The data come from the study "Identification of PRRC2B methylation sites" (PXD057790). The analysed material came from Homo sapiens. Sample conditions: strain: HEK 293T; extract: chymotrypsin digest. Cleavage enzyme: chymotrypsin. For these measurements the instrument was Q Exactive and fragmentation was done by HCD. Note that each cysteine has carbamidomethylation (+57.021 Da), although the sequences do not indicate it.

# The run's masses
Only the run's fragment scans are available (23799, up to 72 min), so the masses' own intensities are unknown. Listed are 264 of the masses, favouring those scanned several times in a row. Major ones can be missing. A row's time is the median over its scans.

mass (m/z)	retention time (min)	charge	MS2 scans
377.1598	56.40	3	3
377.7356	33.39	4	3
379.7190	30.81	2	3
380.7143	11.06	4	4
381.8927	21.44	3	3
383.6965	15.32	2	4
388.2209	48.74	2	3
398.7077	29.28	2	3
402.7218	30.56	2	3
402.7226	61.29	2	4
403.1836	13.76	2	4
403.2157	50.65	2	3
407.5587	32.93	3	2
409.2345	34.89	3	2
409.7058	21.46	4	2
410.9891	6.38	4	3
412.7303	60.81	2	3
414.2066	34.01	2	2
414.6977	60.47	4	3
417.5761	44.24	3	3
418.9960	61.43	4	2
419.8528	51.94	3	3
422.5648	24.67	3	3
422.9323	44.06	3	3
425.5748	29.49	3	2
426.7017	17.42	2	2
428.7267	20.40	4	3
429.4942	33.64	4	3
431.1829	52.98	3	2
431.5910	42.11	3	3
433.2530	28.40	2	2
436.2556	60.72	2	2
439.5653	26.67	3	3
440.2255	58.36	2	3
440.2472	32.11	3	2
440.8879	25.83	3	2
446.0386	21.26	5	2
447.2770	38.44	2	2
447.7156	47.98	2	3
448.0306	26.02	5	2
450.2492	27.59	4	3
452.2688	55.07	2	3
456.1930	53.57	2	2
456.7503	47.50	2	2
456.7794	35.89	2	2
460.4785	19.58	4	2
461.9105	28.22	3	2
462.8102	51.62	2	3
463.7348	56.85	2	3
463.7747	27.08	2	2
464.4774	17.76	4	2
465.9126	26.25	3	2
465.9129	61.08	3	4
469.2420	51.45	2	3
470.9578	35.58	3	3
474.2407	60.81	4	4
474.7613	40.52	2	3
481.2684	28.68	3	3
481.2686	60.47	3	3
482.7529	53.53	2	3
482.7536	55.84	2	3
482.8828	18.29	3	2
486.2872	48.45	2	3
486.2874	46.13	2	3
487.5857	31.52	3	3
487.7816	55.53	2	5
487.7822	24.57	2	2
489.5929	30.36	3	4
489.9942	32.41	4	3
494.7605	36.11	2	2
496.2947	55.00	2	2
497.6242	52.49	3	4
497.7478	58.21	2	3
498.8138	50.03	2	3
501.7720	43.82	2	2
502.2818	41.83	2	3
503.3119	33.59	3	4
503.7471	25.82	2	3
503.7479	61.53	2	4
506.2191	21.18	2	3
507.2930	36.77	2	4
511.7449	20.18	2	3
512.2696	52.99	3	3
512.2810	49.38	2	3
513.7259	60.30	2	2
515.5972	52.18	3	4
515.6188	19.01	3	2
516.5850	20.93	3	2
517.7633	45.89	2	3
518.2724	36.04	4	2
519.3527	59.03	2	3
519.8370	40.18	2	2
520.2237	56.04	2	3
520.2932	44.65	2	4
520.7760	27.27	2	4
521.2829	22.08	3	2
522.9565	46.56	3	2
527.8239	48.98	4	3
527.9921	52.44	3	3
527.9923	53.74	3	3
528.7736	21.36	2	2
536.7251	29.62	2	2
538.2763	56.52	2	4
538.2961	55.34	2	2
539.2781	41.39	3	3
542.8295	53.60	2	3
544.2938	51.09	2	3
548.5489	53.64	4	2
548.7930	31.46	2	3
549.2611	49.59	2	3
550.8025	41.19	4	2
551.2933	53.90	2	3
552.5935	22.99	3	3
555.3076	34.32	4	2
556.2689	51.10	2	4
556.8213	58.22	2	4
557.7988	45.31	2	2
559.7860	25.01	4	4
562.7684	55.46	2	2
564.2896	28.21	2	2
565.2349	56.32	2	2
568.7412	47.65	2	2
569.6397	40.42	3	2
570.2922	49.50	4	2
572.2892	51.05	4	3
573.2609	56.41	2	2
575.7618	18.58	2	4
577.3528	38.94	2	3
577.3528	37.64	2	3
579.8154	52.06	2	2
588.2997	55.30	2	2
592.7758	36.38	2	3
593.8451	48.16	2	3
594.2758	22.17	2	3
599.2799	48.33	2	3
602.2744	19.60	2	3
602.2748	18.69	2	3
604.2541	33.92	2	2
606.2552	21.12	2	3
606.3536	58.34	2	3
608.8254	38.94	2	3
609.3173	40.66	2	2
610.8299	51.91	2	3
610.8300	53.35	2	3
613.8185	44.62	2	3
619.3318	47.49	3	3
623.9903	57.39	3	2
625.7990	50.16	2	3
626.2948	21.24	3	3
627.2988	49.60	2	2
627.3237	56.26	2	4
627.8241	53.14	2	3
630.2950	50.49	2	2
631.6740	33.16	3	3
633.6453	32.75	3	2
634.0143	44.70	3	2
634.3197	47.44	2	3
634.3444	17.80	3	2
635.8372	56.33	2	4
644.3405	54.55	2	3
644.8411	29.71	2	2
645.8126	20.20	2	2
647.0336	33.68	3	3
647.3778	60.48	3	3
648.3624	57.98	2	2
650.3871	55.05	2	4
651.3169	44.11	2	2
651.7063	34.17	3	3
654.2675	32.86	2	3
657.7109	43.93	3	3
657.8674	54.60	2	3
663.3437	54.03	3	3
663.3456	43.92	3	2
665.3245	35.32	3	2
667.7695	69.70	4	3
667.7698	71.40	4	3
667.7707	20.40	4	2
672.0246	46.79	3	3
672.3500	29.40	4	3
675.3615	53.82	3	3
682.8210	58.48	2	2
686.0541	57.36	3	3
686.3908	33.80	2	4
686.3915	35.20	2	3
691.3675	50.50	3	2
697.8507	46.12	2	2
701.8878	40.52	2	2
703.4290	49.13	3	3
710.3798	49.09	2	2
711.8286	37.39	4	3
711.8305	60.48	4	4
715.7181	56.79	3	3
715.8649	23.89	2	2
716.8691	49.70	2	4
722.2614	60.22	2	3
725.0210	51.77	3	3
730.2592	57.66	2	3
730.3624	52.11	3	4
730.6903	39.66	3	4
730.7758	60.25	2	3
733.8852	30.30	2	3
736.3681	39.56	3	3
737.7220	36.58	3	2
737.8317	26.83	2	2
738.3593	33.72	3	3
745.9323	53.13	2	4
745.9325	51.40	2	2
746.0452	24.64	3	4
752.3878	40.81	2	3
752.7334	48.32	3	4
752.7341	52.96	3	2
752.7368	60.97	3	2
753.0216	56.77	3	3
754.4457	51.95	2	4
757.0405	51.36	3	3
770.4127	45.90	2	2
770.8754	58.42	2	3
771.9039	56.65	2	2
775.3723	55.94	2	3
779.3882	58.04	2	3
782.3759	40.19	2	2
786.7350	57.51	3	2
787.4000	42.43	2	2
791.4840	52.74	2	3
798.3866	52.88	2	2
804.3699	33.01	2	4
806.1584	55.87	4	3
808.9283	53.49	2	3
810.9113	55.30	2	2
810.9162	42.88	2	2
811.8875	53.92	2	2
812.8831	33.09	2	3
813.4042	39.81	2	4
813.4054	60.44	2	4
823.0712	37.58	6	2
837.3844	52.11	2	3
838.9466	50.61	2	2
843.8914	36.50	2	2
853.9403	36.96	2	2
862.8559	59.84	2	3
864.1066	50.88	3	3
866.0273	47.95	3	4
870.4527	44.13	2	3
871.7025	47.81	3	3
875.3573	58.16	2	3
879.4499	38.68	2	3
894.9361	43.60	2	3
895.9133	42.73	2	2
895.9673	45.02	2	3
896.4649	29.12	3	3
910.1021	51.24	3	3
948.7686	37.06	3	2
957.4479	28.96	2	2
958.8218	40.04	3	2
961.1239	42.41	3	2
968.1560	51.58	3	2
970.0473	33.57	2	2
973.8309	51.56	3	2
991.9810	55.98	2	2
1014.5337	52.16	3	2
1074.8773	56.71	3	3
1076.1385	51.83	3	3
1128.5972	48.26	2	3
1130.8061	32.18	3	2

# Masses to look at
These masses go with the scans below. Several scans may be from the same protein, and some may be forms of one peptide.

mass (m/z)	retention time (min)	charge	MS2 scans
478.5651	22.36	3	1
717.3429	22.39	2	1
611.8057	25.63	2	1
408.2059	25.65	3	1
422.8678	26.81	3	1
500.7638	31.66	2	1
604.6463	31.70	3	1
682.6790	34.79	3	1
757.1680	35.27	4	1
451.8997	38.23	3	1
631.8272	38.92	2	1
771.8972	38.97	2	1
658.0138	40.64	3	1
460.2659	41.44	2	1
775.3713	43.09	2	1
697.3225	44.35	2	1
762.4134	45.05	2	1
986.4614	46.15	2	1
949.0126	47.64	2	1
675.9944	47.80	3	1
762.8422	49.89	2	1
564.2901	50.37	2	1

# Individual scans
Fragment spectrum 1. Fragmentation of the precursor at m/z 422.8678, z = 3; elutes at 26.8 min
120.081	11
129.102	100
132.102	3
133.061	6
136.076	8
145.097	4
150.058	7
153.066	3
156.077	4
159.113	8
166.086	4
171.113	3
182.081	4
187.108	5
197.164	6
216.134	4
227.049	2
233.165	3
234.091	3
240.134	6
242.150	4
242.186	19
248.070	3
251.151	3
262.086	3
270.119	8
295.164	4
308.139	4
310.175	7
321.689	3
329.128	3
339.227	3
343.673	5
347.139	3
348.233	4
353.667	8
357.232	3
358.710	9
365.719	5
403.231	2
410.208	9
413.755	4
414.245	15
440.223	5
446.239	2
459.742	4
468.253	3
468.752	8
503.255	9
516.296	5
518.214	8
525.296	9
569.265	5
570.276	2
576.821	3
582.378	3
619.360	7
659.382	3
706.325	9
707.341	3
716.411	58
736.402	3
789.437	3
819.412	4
Fragment ions: 503.255 y_9++ | 410.208 y_7++ | 706.325 y_6 | 270.119 y_2 | 353.667 y_6++ | 133.061 y_1 | 569.265 y_5 | 440.223 y_4 | 819.412 y_7 | 459.742 y_8++ | 262.086 b_2 | 234.091 a_2
Possible identities:
1) TCSVLHEGLHN: 99%

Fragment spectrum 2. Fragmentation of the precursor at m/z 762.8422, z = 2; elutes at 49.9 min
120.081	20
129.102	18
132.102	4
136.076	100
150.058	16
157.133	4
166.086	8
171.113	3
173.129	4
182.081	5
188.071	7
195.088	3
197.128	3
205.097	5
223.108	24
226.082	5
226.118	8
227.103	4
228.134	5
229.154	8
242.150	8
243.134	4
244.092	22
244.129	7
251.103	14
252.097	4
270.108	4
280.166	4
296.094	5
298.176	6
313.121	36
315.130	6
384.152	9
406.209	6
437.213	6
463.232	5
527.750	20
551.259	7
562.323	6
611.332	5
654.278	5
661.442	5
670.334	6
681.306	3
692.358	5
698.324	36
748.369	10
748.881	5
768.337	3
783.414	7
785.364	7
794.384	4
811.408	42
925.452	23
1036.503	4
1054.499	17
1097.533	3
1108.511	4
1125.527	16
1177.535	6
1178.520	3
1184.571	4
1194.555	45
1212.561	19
Fragment ions: 136.076 imm Y | 1194.555 b_11-H2O | 811.408 b_7 | 698.324 b_6 | 313.121 y_2 | 223.108 SY-CO internal | 925.452 b_8 | 244.092 EN internal | 527.750 b_9++ | 120.081 imm F | 1212.561 b_11 | 1054.499 b_9 | 1125.527 b_10 | 150.058 y_1 | 251.103 SY internal | 783.414 a_7 | 551.259 b_5 | 437.213 b_4 | 406.209 b_7++ | 315.130 NEA internal | 670.334 a_6 | 226.082 EN-H2O internal | 228.134 IN internal | 463.232 b_8++ | 1108.511 b_10-NH3 | 1184.571 a_11 | 243.134 IE internal | 794.384 b_7-NH3 | 195.088 b_2 | 1097.533 a_10 | 171.113 GI internal
Possible identities:
1) HGIENFINEASYM: 99%

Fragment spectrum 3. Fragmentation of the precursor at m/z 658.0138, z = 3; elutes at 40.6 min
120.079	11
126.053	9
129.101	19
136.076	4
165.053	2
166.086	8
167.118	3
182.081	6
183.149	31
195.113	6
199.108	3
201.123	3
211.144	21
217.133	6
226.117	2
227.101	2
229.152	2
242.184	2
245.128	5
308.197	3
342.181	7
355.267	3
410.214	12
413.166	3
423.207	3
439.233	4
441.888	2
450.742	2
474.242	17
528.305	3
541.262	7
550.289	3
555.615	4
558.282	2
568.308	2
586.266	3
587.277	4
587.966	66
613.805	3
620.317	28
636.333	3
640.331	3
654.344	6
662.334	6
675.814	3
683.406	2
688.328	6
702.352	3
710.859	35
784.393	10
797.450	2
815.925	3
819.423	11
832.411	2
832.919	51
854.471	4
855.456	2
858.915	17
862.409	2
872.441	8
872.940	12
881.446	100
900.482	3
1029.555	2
Fragment ions: 410.214 y_7++ | 120.079 imm F | 819.423 y_7 | 166.086 y_1 | 854.471 b_9 | 355.267 b_3 | 683.406 b_7 | 797.450 b_8 | 568.308 b_12-H2O++ | 242.184 b_2
Possible identities:
1) KIIAEGANGPTTPEADKIF: 80%

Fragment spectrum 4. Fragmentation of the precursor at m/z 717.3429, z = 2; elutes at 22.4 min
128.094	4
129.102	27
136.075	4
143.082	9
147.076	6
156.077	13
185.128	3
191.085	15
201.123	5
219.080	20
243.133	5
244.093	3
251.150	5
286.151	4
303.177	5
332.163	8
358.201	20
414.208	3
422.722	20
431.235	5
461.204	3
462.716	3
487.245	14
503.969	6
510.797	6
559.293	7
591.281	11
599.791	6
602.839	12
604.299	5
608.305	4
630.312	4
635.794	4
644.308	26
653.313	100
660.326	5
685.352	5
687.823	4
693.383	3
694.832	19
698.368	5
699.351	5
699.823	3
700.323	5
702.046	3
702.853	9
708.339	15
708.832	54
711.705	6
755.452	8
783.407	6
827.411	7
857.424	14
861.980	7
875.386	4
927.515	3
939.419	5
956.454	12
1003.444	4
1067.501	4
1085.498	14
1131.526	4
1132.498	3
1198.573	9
Fragment ions: 708.832 p-NH3++ | 644.308 b_10++ | 219.080 b_2 | 422.722 y_6++ | 358.201 y_5++ | 708.339 p-H2O++ | 191.085 a_2 | 487.245 y_7++ | 1085.498 y_8-NH3 | 956.454 y_7-NH3 | 1198.573 y_9-NH3 | 332.163 b_3 | 827.411 y_6-NH3 | 559.293 y_4 | 147.076 y_1 | 599.791 y_9-NH3++ | 243.133 LE internal | 431.235 y_3 | 303.177 y_2 | 698.368 y_5-NH3 | 1003.444 b_8 | 286.151 y_2-NH3 | 608.305 y_9++ | 875.386 b_7 | 635.794 b_10-NH3++ | 414.208 y_3-NH3 | 461.204 b_4
Possible identities:
1) SMLEEERQQRQ: 99%

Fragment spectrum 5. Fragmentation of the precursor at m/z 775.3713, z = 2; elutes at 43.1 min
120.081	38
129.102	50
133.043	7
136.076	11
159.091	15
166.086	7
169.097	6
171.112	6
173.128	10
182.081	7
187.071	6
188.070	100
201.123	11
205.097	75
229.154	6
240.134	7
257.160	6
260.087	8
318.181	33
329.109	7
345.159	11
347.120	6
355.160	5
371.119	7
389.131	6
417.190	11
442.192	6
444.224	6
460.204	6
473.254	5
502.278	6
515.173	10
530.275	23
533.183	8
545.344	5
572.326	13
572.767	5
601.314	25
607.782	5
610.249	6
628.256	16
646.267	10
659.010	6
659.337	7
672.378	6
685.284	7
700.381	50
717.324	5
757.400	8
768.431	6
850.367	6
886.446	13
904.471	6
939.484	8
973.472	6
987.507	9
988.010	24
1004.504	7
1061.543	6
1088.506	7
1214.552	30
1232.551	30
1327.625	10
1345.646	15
Fragment ions: 205.097 y_1 | 700.381 b_7 | 318.181 y_2 | 1214.552 b_13-H2O | 1232.551 b_13 | 601.314 b_6 | 530.275 b_5 | 1345.646 b_14 | 159.091 imm W | 886.446 b_9 | 417.190 b_4 | 345.159 CIA internal | 201.123 SI internal | 1327.625 b_14-H2O | 173.128 SI-CO internal | 260.087 SDG internal | 757.400 b_8 | 1088.506 b_11 | 240.134 b_3-NH3 | 133.043 imm C(cam) | 444.224 y_4-H2O | 171.112 AV internal | 502.278 a_5 | 389.131 GESD internal | 257.160 b_3 | 973.472 b_10 | 187.071 GE internal | 850.367 y_8 | 347.120 SDGS internal | 607.782 b_13-H2O++ | 473.254 AKCI internal
Possible identities:
1) GAKCIAVGESDGSIW: 99%

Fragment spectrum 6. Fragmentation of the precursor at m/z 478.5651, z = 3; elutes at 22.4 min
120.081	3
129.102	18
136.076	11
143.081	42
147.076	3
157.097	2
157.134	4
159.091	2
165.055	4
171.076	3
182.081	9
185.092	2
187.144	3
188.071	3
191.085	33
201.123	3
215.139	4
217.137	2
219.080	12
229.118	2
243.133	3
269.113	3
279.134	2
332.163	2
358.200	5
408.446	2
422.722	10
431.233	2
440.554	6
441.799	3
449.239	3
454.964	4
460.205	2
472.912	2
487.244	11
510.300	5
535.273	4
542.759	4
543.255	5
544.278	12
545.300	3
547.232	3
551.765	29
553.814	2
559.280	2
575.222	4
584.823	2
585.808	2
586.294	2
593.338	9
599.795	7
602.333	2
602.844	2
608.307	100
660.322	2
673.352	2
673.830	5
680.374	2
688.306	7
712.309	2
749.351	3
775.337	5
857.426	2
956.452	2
The same neutral mass as scan 4, at another charge and at about the same time. Shared peaks include that scan's b_2, b_3, y_1, y_3, y_5++, y_6++, y_7++ and y_9++.
Fragment ions: 608.307 y_9++ | 191.085 a_2 | 551.765 y_8++ | 219.080 b_2 | 487.244 y_7++ | 422.722 y_6++ | 599.795 y_9-NH3++ | 543.255 y_8-NH3++ | 673.830 y_10++ | 358.200 y_5++ | 215.139 LE-CO internal | 542.759 y_8-H2O++ | 243.133 LE internal | 147.076 y_1 | 431.233 y_3 | 332.163 b_3 | 956.452 y_7-NH3
Possible identities:
1) SMLEEERQQRQ: 99%

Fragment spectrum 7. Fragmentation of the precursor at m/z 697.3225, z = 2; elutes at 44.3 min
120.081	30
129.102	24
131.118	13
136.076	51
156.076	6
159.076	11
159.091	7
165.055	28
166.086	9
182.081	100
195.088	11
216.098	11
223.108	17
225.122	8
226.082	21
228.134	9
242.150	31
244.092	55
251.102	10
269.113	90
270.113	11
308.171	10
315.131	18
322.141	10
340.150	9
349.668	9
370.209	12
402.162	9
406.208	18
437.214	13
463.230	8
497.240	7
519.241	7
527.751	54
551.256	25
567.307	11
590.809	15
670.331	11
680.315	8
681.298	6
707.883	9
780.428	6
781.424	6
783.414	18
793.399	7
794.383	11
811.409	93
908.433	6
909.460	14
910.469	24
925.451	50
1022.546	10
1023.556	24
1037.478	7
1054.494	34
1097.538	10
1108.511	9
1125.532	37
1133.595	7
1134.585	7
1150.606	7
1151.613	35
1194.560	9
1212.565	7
Relative to scan 2, the neutral mass is about 131.04 Da lighter. Recurring here: scan 2's b_7, b_7++, b_8, b_8++, b_9, b_9++, b_10 and b_11. Shifted by that mass: that scan's y_2 to 182.081 (y_1 here).
Fragment ions: 182.081 y_1 | 811.409 b_7 | 269.113 y_2 | 244.092 EN internal | 527.751 b_9++ | 136.076 imm Y | 925.451 b_8 | 1125.532 b_10 | 1054.494 b_9 | 120.081 imm F | 551.256 b_5 | 226.082 EN-H2O internal | 315.131 NEA internal | 406.208 b_7++ | 783.414 a_7 | 437.214 b_4 | 794.383 b_7-NH3 | 159.076 AS internal | 195.088 b_2 | 216.098 EN-CO internal | 1097.538 a_10 | 322.141 y_3-H2O | 308.171 b_3 | 251.102 y_2-H2O | 349.668 b_6++ | 402.162 NEAS internal | 228.134 IN internal | 340.150 y_3 | 1108.511 b_10-NH3 | 1194.560 b_11-H2O | 680.315 b_6-H2O | 463.230 b_8++ | 1212.565 b_11 | 793.399 b_7-H2O | 519.241 b_9-NH3++ | 681.298 b_6-NH3 | 908.433 b_8-NH3
Possible identities:
1) HGIENFINEASY: 99%

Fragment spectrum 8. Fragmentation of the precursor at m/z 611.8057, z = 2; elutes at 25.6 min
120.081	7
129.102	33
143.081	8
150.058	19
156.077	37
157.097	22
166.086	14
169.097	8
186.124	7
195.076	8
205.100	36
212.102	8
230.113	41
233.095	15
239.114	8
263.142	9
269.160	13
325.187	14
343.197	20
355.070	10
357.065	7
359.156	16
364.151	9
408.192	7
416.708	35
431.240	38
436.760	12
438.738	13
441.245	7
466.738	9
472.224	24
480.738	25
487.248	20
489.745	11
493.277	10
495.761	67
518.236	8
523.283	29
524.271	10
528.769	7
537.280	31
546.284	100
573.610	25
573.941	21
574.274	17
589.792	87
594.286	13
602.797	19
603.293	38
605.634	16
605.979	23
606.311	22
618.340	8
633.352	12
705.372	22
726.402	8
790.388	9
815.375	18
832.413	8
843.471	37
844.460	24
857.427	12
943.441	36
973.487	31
Fragment ions: 495.761 y_8++ | 431.240 y_7++ | 603.293 p-NH3++ | 943.441 b_8-NH3 | 205.100 a_2 | 416.708 b_7++ | 973.487 y_8-NH3 | 537.280 b_9++ | 480.738 b_8++ | 472.224 b_8-NH3++ | 705.372 y_6 | 487.248 y_8-NH3++ | 602.797 p-H2O++ | 150.058 y_1 | 815.375 b_7-NH3 | 233.095 b_2 | 263.142 y_2 | 832.413 b_7 | 618.340 y_5 | 518.236 b_4 | 408.192 b_7-NH3++ | 528.769 b_9-NH3++
Possible identities:
1) TMERSARQIM: 99%

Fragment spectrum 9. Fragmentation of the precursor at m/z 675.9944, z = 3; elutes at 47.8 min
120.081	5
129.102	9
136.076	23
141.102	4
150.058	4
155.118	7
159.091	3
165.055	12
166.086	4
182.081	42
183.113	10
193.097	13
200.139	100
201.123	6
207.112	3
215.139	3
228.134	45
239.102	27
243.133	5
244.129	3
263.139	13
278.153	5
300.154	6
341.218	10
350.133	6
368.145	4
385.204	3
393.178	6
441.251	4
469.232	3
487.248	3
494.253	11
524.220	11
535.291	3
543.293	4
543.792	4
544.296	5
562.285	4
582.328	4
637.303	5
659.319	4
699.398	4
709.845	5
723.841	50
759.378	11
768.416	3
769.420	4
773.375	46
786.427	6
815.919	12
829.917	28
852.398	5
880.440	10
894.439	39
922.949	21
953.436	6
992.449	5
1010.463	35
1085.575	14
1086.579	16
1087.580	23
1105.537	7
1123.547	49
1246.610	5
Fragment ions: 723.841 b_12++ | 773.375 b_13++ | 182.081 y_1 | 894.439 b_15++ | 829.917 b_14++ | 239.102 y_2 | 136.076 imm Y | 922.949 b_16++ | 494.253 b_8++ | 350.133 y_3-H2O | 300.154 IEG internal | 120.081 imm F | 562.285 y_5-H2O | 659.319 b_11++ | 368.145 y_3 | 159.091 imm W | 207.112 a_2
Possible identities:
1) SFPIRRDDGSWEVIEGY: 90%

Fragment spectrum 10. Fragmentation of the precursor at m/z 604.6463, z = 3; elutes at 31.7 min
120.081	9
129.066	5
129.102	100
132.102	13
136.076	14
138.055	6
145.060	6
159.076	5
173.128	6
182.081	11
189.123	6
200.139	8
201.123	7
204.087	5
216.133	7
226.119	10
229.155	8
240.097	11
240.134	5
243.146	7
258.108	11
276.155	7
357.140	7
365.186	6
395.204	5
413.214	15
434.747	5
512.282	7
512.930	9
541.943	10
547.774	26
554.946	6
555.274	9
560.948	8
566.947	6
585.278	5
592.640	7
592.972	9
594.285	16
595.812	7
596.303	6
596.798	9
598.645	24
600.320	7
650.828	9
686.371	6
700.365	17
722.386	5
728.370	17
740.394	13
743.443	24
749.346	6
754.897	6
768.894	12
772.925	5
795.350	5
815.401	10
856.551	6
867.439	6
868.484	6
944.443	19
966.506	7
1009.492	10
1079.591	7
Fragment ions: 598.645 p-H2O+++ | 944.443 b_9 | 700.365 b_13++ | 728.370 b_7 | 594.285 b_11++ | 413.214 y_4 | 132.102 y_1 | 740.394 y_7 | 768.894 b_14++ | 815.401 b_8 | 650.828 b_12++ | 276.155 y_3 | 512.282 y_5 | 189.123 y_2 | 868.484 y_8 | 722.386 y_7-H2O | 585.278 b_11-H2O++ | 434.747 y_8++ | 395.204 y_4-H2O
Possible identities:
1) QDRISGASEKDIVHSGL: 99%

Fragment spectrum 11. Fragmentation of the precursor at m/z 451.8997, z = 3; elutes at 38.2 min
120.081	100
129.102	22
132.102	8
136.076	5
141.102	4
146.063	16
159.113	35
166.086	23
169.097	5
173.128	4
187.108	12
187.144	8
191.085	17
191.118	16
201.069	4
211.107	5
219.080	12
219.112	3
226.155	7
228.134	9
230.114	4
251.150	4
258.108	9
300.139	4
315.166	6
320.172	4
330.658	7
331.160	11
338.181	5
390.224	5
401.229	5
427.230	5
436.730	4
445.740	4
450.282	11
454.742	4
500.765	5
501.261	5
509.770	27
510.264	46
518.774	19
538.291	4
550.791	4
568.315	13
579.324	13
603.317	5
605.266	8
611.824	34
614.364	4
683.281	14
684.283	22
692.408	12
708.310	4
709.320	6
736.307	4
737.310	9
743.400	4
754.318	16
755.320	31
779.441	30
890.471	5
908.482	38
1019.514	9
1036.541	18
Fragment ions: 120.081 imm F | 510.264 y_8-NH3++ | 908.482 y_7 | 159.113 SV-CO internal | 611.824 y_10++ | 779.441 y_6 | 509.770 y_8-H2O++ | 166.086 y_1 | 518.774 y_8++ | 1036.541 y_8 | 191.085 a_2 | 579.324 y_4 | 219.080 b_2 | 692.408 y_5 | 187.108 SV internal | 450.282 y_3 | 228.134 VQ internal | 258.108 QE internal | 1019.514 y_8-NH3 | 315.166 SVQ internal | 390.224 y_6++ | 603.317 y_10-NH3++ | 890.471 y_7-H2O | 169.097 SV-H2O internal | 300.139 b_3-H2O | 445.740 y_7-H2O++ | 201.069 b_2-H2O | 454.742 y_7++ | 230.114 QE-CO internal
Possible identities:
1) MSVQESLERKF: 99%

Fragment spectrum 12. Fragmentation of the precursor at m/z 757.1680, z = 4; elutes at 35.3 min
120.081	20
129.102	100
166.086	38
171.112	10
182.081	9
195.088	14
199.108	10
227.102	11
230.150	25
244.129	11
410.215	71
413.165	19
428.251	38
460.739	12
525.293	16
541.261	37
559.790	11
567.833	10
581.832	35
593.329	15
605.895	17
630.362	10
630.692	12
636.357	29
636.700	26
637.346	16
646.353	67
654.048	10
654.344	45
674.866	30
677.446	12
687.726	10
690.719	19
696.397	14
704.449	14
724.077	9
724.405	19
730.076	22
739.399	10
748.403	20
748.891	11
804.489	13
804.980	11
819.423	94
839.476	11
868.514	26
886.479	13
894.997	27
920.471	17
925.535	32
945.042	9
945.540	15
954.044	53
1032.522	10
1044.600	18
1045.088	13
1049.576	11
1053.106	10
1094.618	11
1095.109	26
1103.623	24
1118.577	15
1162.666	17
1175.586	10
Fragment ions: 819.423 y_7 | 410.215 y_7++ | 954.044 b_19++ | 654.344 PEADKI internal | 428.251 ADKI internal | 166.086 y_1 | 541.261 PEADK internal | 925.535 b_18++ | 636.357 b_19+++ | 1095.109 b_22-NH3++ | 868.514 b_17++ | 230.150 b_2 | 1103.623 b_22++ | 120.081 imm F | 413.165 PEAD internal | 920.471 y_8 | 945.540 b_19-NH3++ | 1118.577 y_10 | 593.329 y_5 | 704.449 b_13++ | 804.489 b_15++ | 460.739 y_8++ | 227.102 PE internal | 244.129 DK internal | 1094.618 b_22-H2O++ | 559.790 y_10++ | 1053.106 b_21++ | 1175.586 y_11 | 199.108 PT internal | 171.112 PT-CO internal | 945.042 b_19-H2O++
Possible identities:
1) TKSNAPRVKAKIIAEGANGPTTPEADKIF isolated at M+1: 90%

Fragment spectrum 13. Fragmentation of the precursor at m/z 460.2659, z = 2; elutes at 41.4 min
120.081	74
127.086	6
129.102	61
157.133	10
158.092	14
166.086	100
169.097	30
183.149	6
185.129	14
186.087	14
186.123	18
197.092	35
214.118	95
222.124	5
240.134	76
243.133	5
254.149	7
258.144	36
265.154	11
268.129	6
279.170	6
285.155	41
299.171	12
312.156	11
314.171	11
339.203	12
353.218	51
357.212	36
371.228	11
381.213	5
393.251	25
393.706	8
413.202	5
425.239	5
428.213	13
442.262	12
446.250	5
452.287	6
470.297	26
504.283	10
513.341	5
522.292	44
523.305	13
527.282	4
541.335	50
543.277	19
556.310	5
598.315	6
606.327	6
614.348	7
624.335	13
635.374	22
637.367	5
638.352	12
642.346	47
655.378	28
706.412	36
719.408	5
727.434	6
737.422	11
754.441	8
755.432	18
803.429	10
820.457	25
Fragment ions: 166.086 y_1 | 214.118 b_2 | 240.134 EK-H2O internal | 120.081 imm F | 353.218 IEK-H2O internal | 522.292 y_4 | 285.155 b_3 | 258.144 EK internal | 357.212 EKV internal | 706.412 y_6 | 197.092 b_2-NH3 | 655.378 b_6 | 470.297 IEKV internal | 393.251 y_3 | 820.457 y_7 | 635.374 y_5 | 186.123 a_2 | 158.092 NA-CO internal | 185.129 AI internal | 186.087 NA internal | 428.213 NAIE internal | 339.203 EKV-H2O internal | 638.352 b_6-NH3 | 299.171 NAI internal | 265.154 y_2 | 314.171 AIE internal | 737.422 b_7-NH3 | 371.228 IEK internal | 504.283 y_4-H2O | 157.133 AI-CO internal | 803.429 y_7-NH3 | 754.441 b_7 | 268.129 b_3-NH3 | 637.367 b_6-H2O | 243.133 IE internal | 381.213 b_4-NH3 | 527.282 b_5
Possible identities:
1) VNAIEKVF: 99%

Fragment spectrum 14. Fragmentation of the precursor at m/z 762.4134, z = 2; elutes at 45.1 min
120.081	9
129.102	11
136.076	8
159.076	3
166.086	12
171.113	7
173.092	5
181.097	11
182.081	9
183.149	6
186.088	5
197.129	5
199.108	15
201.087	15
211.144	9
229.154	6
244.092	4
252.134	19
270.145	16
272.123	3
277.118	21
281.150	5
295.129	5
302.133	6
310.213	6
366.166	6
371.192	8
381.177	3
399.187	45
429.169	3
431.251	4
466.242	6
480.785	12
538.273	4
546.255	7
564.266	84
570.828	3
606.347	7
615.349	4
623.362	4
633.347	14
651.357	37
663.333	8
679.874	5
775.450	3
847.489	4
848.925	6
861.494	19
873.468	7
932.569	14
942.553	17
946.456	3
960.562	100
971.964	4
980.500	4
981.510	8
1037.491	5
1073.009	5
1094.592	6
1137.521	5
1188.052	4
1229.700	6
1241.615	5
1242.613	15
Fragment ions: 960.562 b_10 | 564.266 y_5 | 399.187 PTAE internal | 651.357 b_7 | 277.118 y_2-H2O | 252.134 PTA-H2O internal | 861.494 b_9 | 942.553 b_10-H2O | 270.145 PTA internal | 201.087 AE internal | 199.108 PT internal | 633.347 b_7-H2O | 932.569 a_10 | 480.785 b_10++ | 166.086 y_1 | 181.097 PT-H2O internal | 211.144 IP internal | 120.081 imm F | 663.333 y_6 | 546.255 y_5-H2O | 171.113 PT-CO internal | 873.468 y_8 | 606.347 b_13-H2O++ | 1229.700 b_13 | 302.133 TAE internal | 183.149 IP-CO internal | 366.166 y_3 | 310.213 PIV internal | 173.092 TA internal | 197.129 VP internal | 295.129 y_2 | 679.874 b_14++ | 615.349 b_13++ | 431.251 b_9++ | 538.273 b_6 | 623.362 a_7 | 159.076 GT internal | 570.828 b_12-H2O++
Possible identities:
1) GKHGGTIPIVPTAEF: 99%

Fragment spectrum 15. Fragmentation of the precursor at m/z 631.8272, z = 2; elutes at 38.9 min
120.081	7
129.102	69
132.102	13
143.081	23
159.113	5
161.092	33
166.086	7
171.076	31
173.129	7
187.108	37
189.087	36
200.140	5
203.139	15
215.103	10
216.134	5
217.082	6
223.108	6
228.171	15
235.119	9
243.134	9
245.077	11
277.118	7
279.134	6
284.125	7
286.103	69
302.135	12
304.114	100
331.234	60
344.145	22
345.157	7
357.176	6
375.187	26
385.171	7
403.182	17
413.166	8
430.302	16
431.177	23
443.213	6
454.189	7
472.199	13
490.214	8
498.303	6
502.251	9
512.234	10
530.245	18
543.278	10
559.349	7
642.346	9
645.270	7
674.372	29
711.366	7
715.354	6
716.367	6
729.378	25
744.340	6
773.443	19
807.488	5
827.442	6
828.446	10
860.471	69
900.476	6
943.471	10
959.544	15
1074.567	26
Fragment ions: 304.114 b_3 | 286.103 b_3-H2O | 860.471 y_8 | 331.234 y_3 | 187.108 VS internal | 189.087 b_2 | 161.092 a_2 | 171.076 b_2-H2O | 674.372 y_6 | 1074.567 y_10 | 375.187 a_4 | 431.177 SVDE internal | 344.145 VDE internal | 773.443 y_7 | 403.182 b_4 | 430.302 y_4 | 203.139 y_2 | 959.544 y_9 | 228.171 VK internal | 132.102 y_1 | 472.199 b_5-H2O | 302.135 DVS internal | 245.077 DE internal | 215.103 DV internal | 490.214 b_5 | 385.171 b_4-H2O | 284.125 DVS-H2O internal | 559.349 y_5 | 443.213 VDEV internal | 217.082 TD internal | 200.140 KA internal | 159.113 VS-CO internal
Possible identities:
1) STDVSVDEVKAL: 99%

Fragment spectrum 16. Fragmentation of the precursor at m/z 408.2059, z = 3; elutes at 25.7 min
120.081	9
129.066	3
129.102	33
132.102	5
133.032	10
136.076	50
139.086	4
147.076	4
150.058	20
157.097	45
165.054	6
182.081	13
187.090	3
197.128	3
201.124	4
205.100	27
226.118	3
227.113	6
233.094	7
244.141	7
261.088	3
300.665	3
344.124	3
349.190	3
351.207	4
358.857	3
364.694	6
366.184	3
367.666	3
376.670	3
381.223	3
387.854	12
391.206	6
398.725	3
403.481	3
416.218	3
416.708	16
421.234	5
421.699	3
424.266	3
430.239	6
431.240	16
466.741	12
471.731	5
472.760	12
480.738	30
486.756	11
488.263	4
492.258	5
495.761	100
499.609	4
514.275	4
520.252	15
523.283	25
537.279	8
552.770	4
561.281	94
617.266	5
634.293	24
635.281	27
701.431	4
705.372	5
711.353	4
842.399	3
Same neutral mass as scan 8, in a different charge state and at about the same time. Shared peaks include scan 8's b_2, b_7++, b_8++, b_9++, y_1, y_6, y_7++ and y_8++.
Fragment ions: 495.761 y_8++ | 561.281 y_9++ | 480.738 b_8++ | 205.100 a_2 | 150.058 y_1 | 416.708 b_7++ | 431.240 y_7++ | 486.756 y_8-H2O++ | 537.279 b_9++ | 233.094 b_2 | 244.141 RS internal | 705.372 y_6 | 471.731 b_8-H2O++ | 552.770 y_9-NH3++ | 344.124 b_3-H2O | 261.088 ME internal
Possible identities:
1) TMERSARQIM: 99%

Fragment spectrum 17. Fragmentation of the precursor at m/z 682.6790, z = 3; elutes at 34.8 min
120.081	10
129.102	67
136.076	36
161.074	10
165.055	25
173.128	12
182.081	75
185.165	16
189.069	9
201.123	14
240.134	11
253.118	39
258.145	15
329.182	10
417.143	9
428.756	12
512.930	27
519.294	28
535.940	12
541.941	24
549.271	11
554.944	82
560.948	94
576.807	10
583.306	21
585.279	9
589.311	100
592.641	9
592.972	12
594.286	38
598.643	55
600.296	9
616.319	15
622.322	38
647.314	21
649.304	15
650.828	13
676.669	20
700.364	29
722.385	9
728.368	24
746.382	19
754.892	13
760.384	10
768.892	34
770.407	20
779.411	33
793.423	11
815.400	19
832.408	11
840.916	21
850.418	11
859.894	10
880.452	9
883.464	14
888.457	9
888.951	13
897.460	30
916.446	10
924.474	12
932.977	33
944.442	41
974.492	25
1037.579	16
Relative to scan 10, this peptide measures about 234.10 Da heavier. The peaks in common include that scan's b_7, b_8, b_9, b_11++, b_12++, b_13++ and b_14++. Moved by the same mass: scan 10's y_4 to 647.314 (y_6 here), y_5 to 746.382 (y_7 here), y_7 to 974.492 (y_9 here).
Fragment ions: 182.081 y_1 | 944.442 b_9 | 253.118 y_2 | 594.286 b_11++ | 136.076 imm Y | 768.892 b_14++ | 932.977 b_18++ | 897.460 b_17++ | 700.364 b_13++ | 974.492 y_9 | 728.368 b_7 | 647.314 y_6 | 840.916 b_16++ | 676.669 p-H2O+++ | 815.400 b_8 | 746.382 y_7 | 616.319 y_11++ | 258.145 ISG internal | 650.828 b_12++ | 888.951 b_17-NH3++ | 924.474 b_18-NH3++ | 240.134 ISG-H2O internal | 832.408 b_16-NH3++ | 329.182 ISGA internal | 916.446 a_9 | 760.384 b_14-NH3++ | 585.279 b_11-H2O++ | 888.457 b_17-H2O++
Possible identities:
1) QDRISGASEKDIVHSGLAY: 99%

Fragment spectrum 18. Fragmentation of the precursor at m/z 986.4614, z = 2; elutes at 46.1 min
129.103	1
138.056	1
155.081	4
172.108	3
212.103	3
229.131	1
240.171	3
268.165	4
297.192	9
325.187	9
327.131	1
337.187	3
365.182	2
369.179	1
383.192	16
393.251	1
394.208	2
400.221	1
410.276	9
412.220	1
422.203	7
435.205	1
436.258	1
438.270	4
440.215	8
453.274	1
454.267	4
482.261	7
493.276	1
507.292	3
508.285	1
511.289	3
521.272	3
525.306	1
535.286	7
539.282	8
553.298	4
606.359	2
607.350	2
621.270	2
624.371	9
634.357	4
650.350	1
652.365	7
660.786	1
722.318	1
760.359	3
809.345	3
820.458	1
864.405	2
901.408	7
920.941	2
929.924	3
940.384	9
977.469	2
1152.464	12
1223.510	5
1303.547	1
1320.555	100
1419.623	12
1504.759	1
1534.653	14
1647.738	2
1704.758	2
Fragment ions: 1320.555 y_12 | 383.192 PGID internal | 1534.653 y_14 | 1419.623 y_13 | 1152.464 y_10 | 940.384 y_8 | 297.192 a_4 | 624.371 a_7 | 410.276 a_5 | 325.187 b_4 | 535.286 b_6-H2O | 652.365 b_7 | 901.408 y_17++ | 482.261 PGIDV internal | 1223.510 y_11 | 268.165 b_3 | 438.270 b_5 | 634.357 b_7-H2O | 155.081 GP internal | 553.298 b_6 | 240.171 a_3 | 212.103 GPG internal | 809.345 y_7 | 929.924 y_18++ | 621.270 y_5 | 1704.758 y_16 | 1647.738 y_15 | 525.306 a_6 | 435.205 y_3 | 660.786 y_12++ | 820.458 b_9 | 722.318 y_6
Possible identities:
1) IGPGIDVPAPDMSTGEREM: 99%

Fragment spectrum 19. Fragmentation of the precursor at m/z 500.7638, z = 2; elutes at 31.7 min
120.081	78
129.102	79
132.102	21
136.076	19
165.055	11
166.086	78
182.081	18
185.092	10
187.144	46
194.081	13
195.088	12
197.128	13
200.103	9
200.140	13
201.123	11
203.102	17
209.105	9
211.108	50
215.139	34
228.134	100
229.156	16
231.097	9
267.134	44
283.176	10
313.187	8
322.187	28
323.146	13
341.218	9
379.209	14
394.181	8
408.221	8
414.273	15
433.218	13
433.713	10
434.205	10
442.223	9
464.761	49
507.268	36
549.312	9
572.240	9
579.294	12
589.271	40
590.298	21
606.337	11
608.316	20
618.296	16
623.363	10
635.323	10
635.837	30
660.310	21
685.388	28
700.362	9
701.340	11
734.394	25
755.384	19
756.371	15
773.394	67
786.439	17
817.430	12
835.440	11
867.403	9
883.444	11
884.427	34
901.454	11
Fragment ions: 228.134 b_2 | 120.081 imm F | 166.086 y_1 | 773.394 y_7 | 211.108 b_2-NH3 | 267.134 y_2 | 589.271 y_5 | 884.427 y_8-NH3 | 322.187 LAH internal | 734.394 b_7 | 660.310 y_6 | 755.384 y_7-H2O | 756.371 y_7-NH3 | 379.209 LAHG internal | 323.146 HGQ internal | 200.140 a_2 | 817.430 b_8-H2O | 195.088 HG internal | 835.440 b_8 | 883.444 y_8-H2O | 606.337 b_6 | 901.454 y_8 | 434.205 y_4-H2O | 341.218 b_3 | 549.312 b_5 | 442.223 y_8-H2O++ | 209.105 AH internal | 313.187 QLA internal | 394.181 AHGQ internal
Possible identities:
1) VQLAHGQTF: 99%

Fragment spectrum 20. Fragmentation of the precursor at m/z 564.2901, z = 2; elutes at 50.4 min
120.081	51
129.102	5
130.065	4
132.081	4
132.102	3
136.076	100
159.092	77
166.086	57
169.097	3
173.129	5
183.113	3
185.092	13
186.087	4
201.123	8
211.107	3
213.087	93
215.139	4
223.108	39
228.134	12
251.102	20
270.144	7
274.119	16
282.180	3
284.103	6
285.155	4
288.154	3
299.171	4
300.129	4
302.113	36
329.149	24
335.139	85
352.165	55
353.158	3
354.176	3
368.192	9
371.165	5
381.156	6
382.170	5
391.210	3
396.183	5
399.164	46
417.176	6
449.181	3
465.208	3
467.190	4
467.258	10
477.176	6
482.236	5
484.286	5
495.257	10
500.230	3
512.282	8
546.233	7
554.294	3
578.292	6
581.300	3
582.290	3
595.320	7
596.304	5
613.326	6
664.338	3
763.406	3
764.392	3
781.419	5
Fragment ions: 136.076 imm Y | 166.086 y_1 | 120.081 imm F | 329.149 y_2 | 228.134 b_2 | 495.257 b_6-NH3 | 512.282 b_6 | 270.144 TVS-H2O internal | 595.320 b_7-H2O | 613.326 b_7 | 484.286 a_6 | 781.419 b_9-H2O | 596.304 b_7-NH3 | 396.183 b_5-NH3 | 285.155 AGGV internal | 299.171 b_3 | 300.129 NAGG internal | 186.087 AGG internal | 288.154 TVS internal | 211.107 b_2-NH3
Possible identities:
1) LNAGGVTVSYF: 98%

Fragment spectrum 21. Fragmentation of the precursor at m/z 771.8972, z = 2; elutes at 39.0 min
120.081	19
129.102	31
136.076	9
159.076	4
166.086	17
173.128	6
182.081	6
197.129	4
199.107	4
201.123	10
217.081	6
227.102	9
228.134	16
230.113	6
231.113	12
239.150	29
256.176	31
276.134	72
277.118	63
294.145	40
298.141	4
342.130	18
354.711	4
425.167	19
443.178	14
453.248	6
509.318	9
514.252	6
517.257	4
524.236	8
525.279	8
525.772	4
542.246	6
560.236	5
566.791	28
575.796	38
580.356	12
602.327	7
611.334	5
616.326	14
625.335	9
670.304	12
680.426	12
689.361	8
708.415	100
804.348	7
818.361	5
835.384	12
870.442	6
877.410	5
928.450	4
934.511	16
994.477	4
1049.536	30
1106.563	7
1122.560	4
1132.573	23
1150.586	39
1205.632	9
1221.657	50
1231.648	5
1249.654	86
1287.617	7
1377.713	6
Fragment ions: 708.415 b_7 | 1249.654 b_12 | 276.134 y_2-H2O | 277.118 y_2-NH3 | 1221.657 a_12 | 294.145 y_2 | 1150.586 b_11 | 575.796 b_11++ | 256.176 b_2 | 1049.536 b_10 | 239.150 b_2-NH3 | 566.791 b_11-H2O++ | 1132.573 b_11-H2O | 120.081 imm F | 342.130 PED internal | 166.086 y_1 | 228.134 VQ internal | 934.511 b_9 | 443.178 PEDT internal | 616.326 b_12-H2O++ | 580.356 b_6 | 835.384 y_7 | 670.304 PEDTVQ internal | 201.123 TV internal | 227.102 PE internal | 509.318 b_5 | 625.335 b_12++ | 689.361 b_13++ | 1287.617 y_12 | 542.246 PEDTV internal | 453.248 PGVAQ internal | 217.081 DT internal | 1377.713 b_13 | 173.128 TV-CO internal | 818.361 y_7-NH3 | 1231.648 b_12-H2O | 199.107 PE-CO internal | 354.711 b_7++
Possible identities:
1) VRPGVAQPEDTVQF: 99%

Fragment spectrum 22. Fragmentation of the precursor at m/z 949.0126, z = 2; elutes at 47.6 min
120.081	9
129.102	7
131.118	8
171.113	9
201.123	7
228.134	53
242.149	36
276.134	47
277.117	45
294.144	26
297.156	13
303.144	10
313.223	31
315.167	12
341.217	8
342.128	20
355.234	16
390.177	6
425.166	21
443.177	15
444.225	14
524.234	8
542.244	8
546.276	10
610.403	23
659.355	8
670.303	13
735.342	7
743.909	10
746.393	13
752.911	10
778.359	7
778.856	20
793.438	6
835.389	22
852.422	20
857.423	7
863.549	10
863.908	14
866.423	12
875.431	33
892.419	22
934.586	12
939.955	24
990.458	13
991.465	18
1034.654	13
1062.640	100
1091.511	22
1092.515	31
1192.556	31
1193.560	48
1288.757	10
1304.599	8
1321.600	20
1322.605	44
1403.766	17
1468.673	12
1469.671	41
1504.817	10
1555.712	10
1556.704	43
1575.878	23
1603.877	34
Relative to scan 21, this peptide measures about 354.23 Da heavier. The peaks in common include that scan's y_2 and y_7. Moved by the same mass: scan 21's b_2 to 610.403 (b_5 here), b_5 to 863.549 (b_8 here), b_6 to 934.586 (b_9 here), b_7 to 1062.640 (b_10 here), b_9 to 1288.757 (b_12 here).
Fragment ions: 1062.640 b_10 | 276.134 y_2-H2O | 277.117 y_2-NH3 | 242.149 b_2 | 1603.877 b_15 | 294.144 y_2 | 1575.878 a_15 | 610.403 b_5 | 835.389 y_7 | 342.128 PED internal | 1403.766 b_13 | 355.234 b_3 | 443.177 PEDT internal | 1034.654 a_10 | 670.303 PEDTVQ internal | 297.156 AQP internal | 934.586 b_9 | 863.549 b_8 | 743.909 b_14-H2O++ | 1288.757 b_12 | 1504.817 b_14 | 752.911 b_14++ | 120.081 imm F | 542.244 PEDTV internal | 793.438 b_15-H2O++
Possible identities:
1) IQLVRPGVAQPEDTVQF: 99%
Likely co-fragmented peptide: IGGLSFETTDESLRSHF/2 at m/z 948.46, with 171.113 b_2 | 228.134 b_3 | 303.144 y_2 | 341.217 b_4 | 390.177 y_3 | 546.276 y_4 | 746.393 y_6 | 1091.511 y_9 | 1192.556 y_10 | 1321.600 y_11 | 1468.673 y_12 | 1555.712 y_13

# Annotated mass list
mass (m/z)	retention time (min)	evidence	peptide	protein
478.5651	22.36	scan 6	SMLEEERQQRQ	MRPL23
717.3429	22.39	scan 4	SMLEEERQQRQ	MRPL23
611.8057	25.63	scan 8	TMERSARQIM	GLUD1 (or a close relative)
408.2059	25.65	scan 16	TMERSARQIM	GLUD1 (or a close relative)
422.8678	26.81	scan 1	TCSVLHEGLHN	-
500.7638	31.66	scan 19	VQLAHGQTF	MRPL23
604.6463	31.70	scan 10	QDRISGASEKDIVHSGL	GLUD1
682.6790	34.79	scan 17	QDRISGASEKDIVHSGLAY	GLUD1
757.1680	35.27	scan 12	TKSNAPRVKAKIIAEGANGPTTPEADKIF isolated at M+1	GLUD1 (or a close relative)
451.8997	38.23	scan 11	MSVQESLERKF	GLUD1
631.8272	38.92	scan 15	STDVSVDEVKAL	GLUD1 (or a close relative)
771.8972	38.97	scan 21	VRPGVAQPEDTVQF	MRPL23
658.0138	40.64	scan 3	KIIAEGANGPTTPEADKIF (uncertain)	GLUD1 (or a close relative), if the peptide is right
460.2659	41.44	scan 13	VNAIEKVF	GLUD1 (or a close relative)
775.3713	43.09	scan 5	GAKCIAVGESDGSIW	GLUD1 (or a close relative)
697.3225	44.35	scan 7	HGIENFINEASY	GLUD1 (or a close relative)
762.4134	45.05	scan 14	GKHGGTIPIVPTAEF	GLUD1 (or a close relative)
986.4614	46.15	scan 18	IGPGIDVPAPDMSTGEREM	GLUD1
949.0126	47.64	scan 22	IQLVRPGVAQPEDTVQF	MRPL23
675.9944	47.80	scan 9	SFPIRRDDGSWEVIEGY	GLUD1 (or a close relative)
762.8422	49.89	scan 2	HGIENFINEASYM	GLUD1 (or a close relative)
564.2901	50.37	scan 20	LNAGGVTVSYF	GLUD1 (or a close relative)

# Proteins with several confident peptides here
- Scans 2, 5, 7, 8, 9, 10, 11, 12, 13, 14, 15, 16, 17, 18 and 20: 14 peptides of Glutamate dehydrogenase 1, mitochondrial (GLUD1, P00367). These scans cover residues 119-135, 153-164, 215-233, 278-290, 324-338, 389-417, 430-440, 468-522 and 540-547 of its 558 residues. 10 of the peptides could also come from a close relative. Scan 3 may belong here too.
- Scans 4, 6, 19, 21 and 22: 4 peptides of Large ribosomal subunit protein uL23m (MRPL23, Q16540). These scans cover residues 26-42, 97-105 and 128-138 of its 153 residues.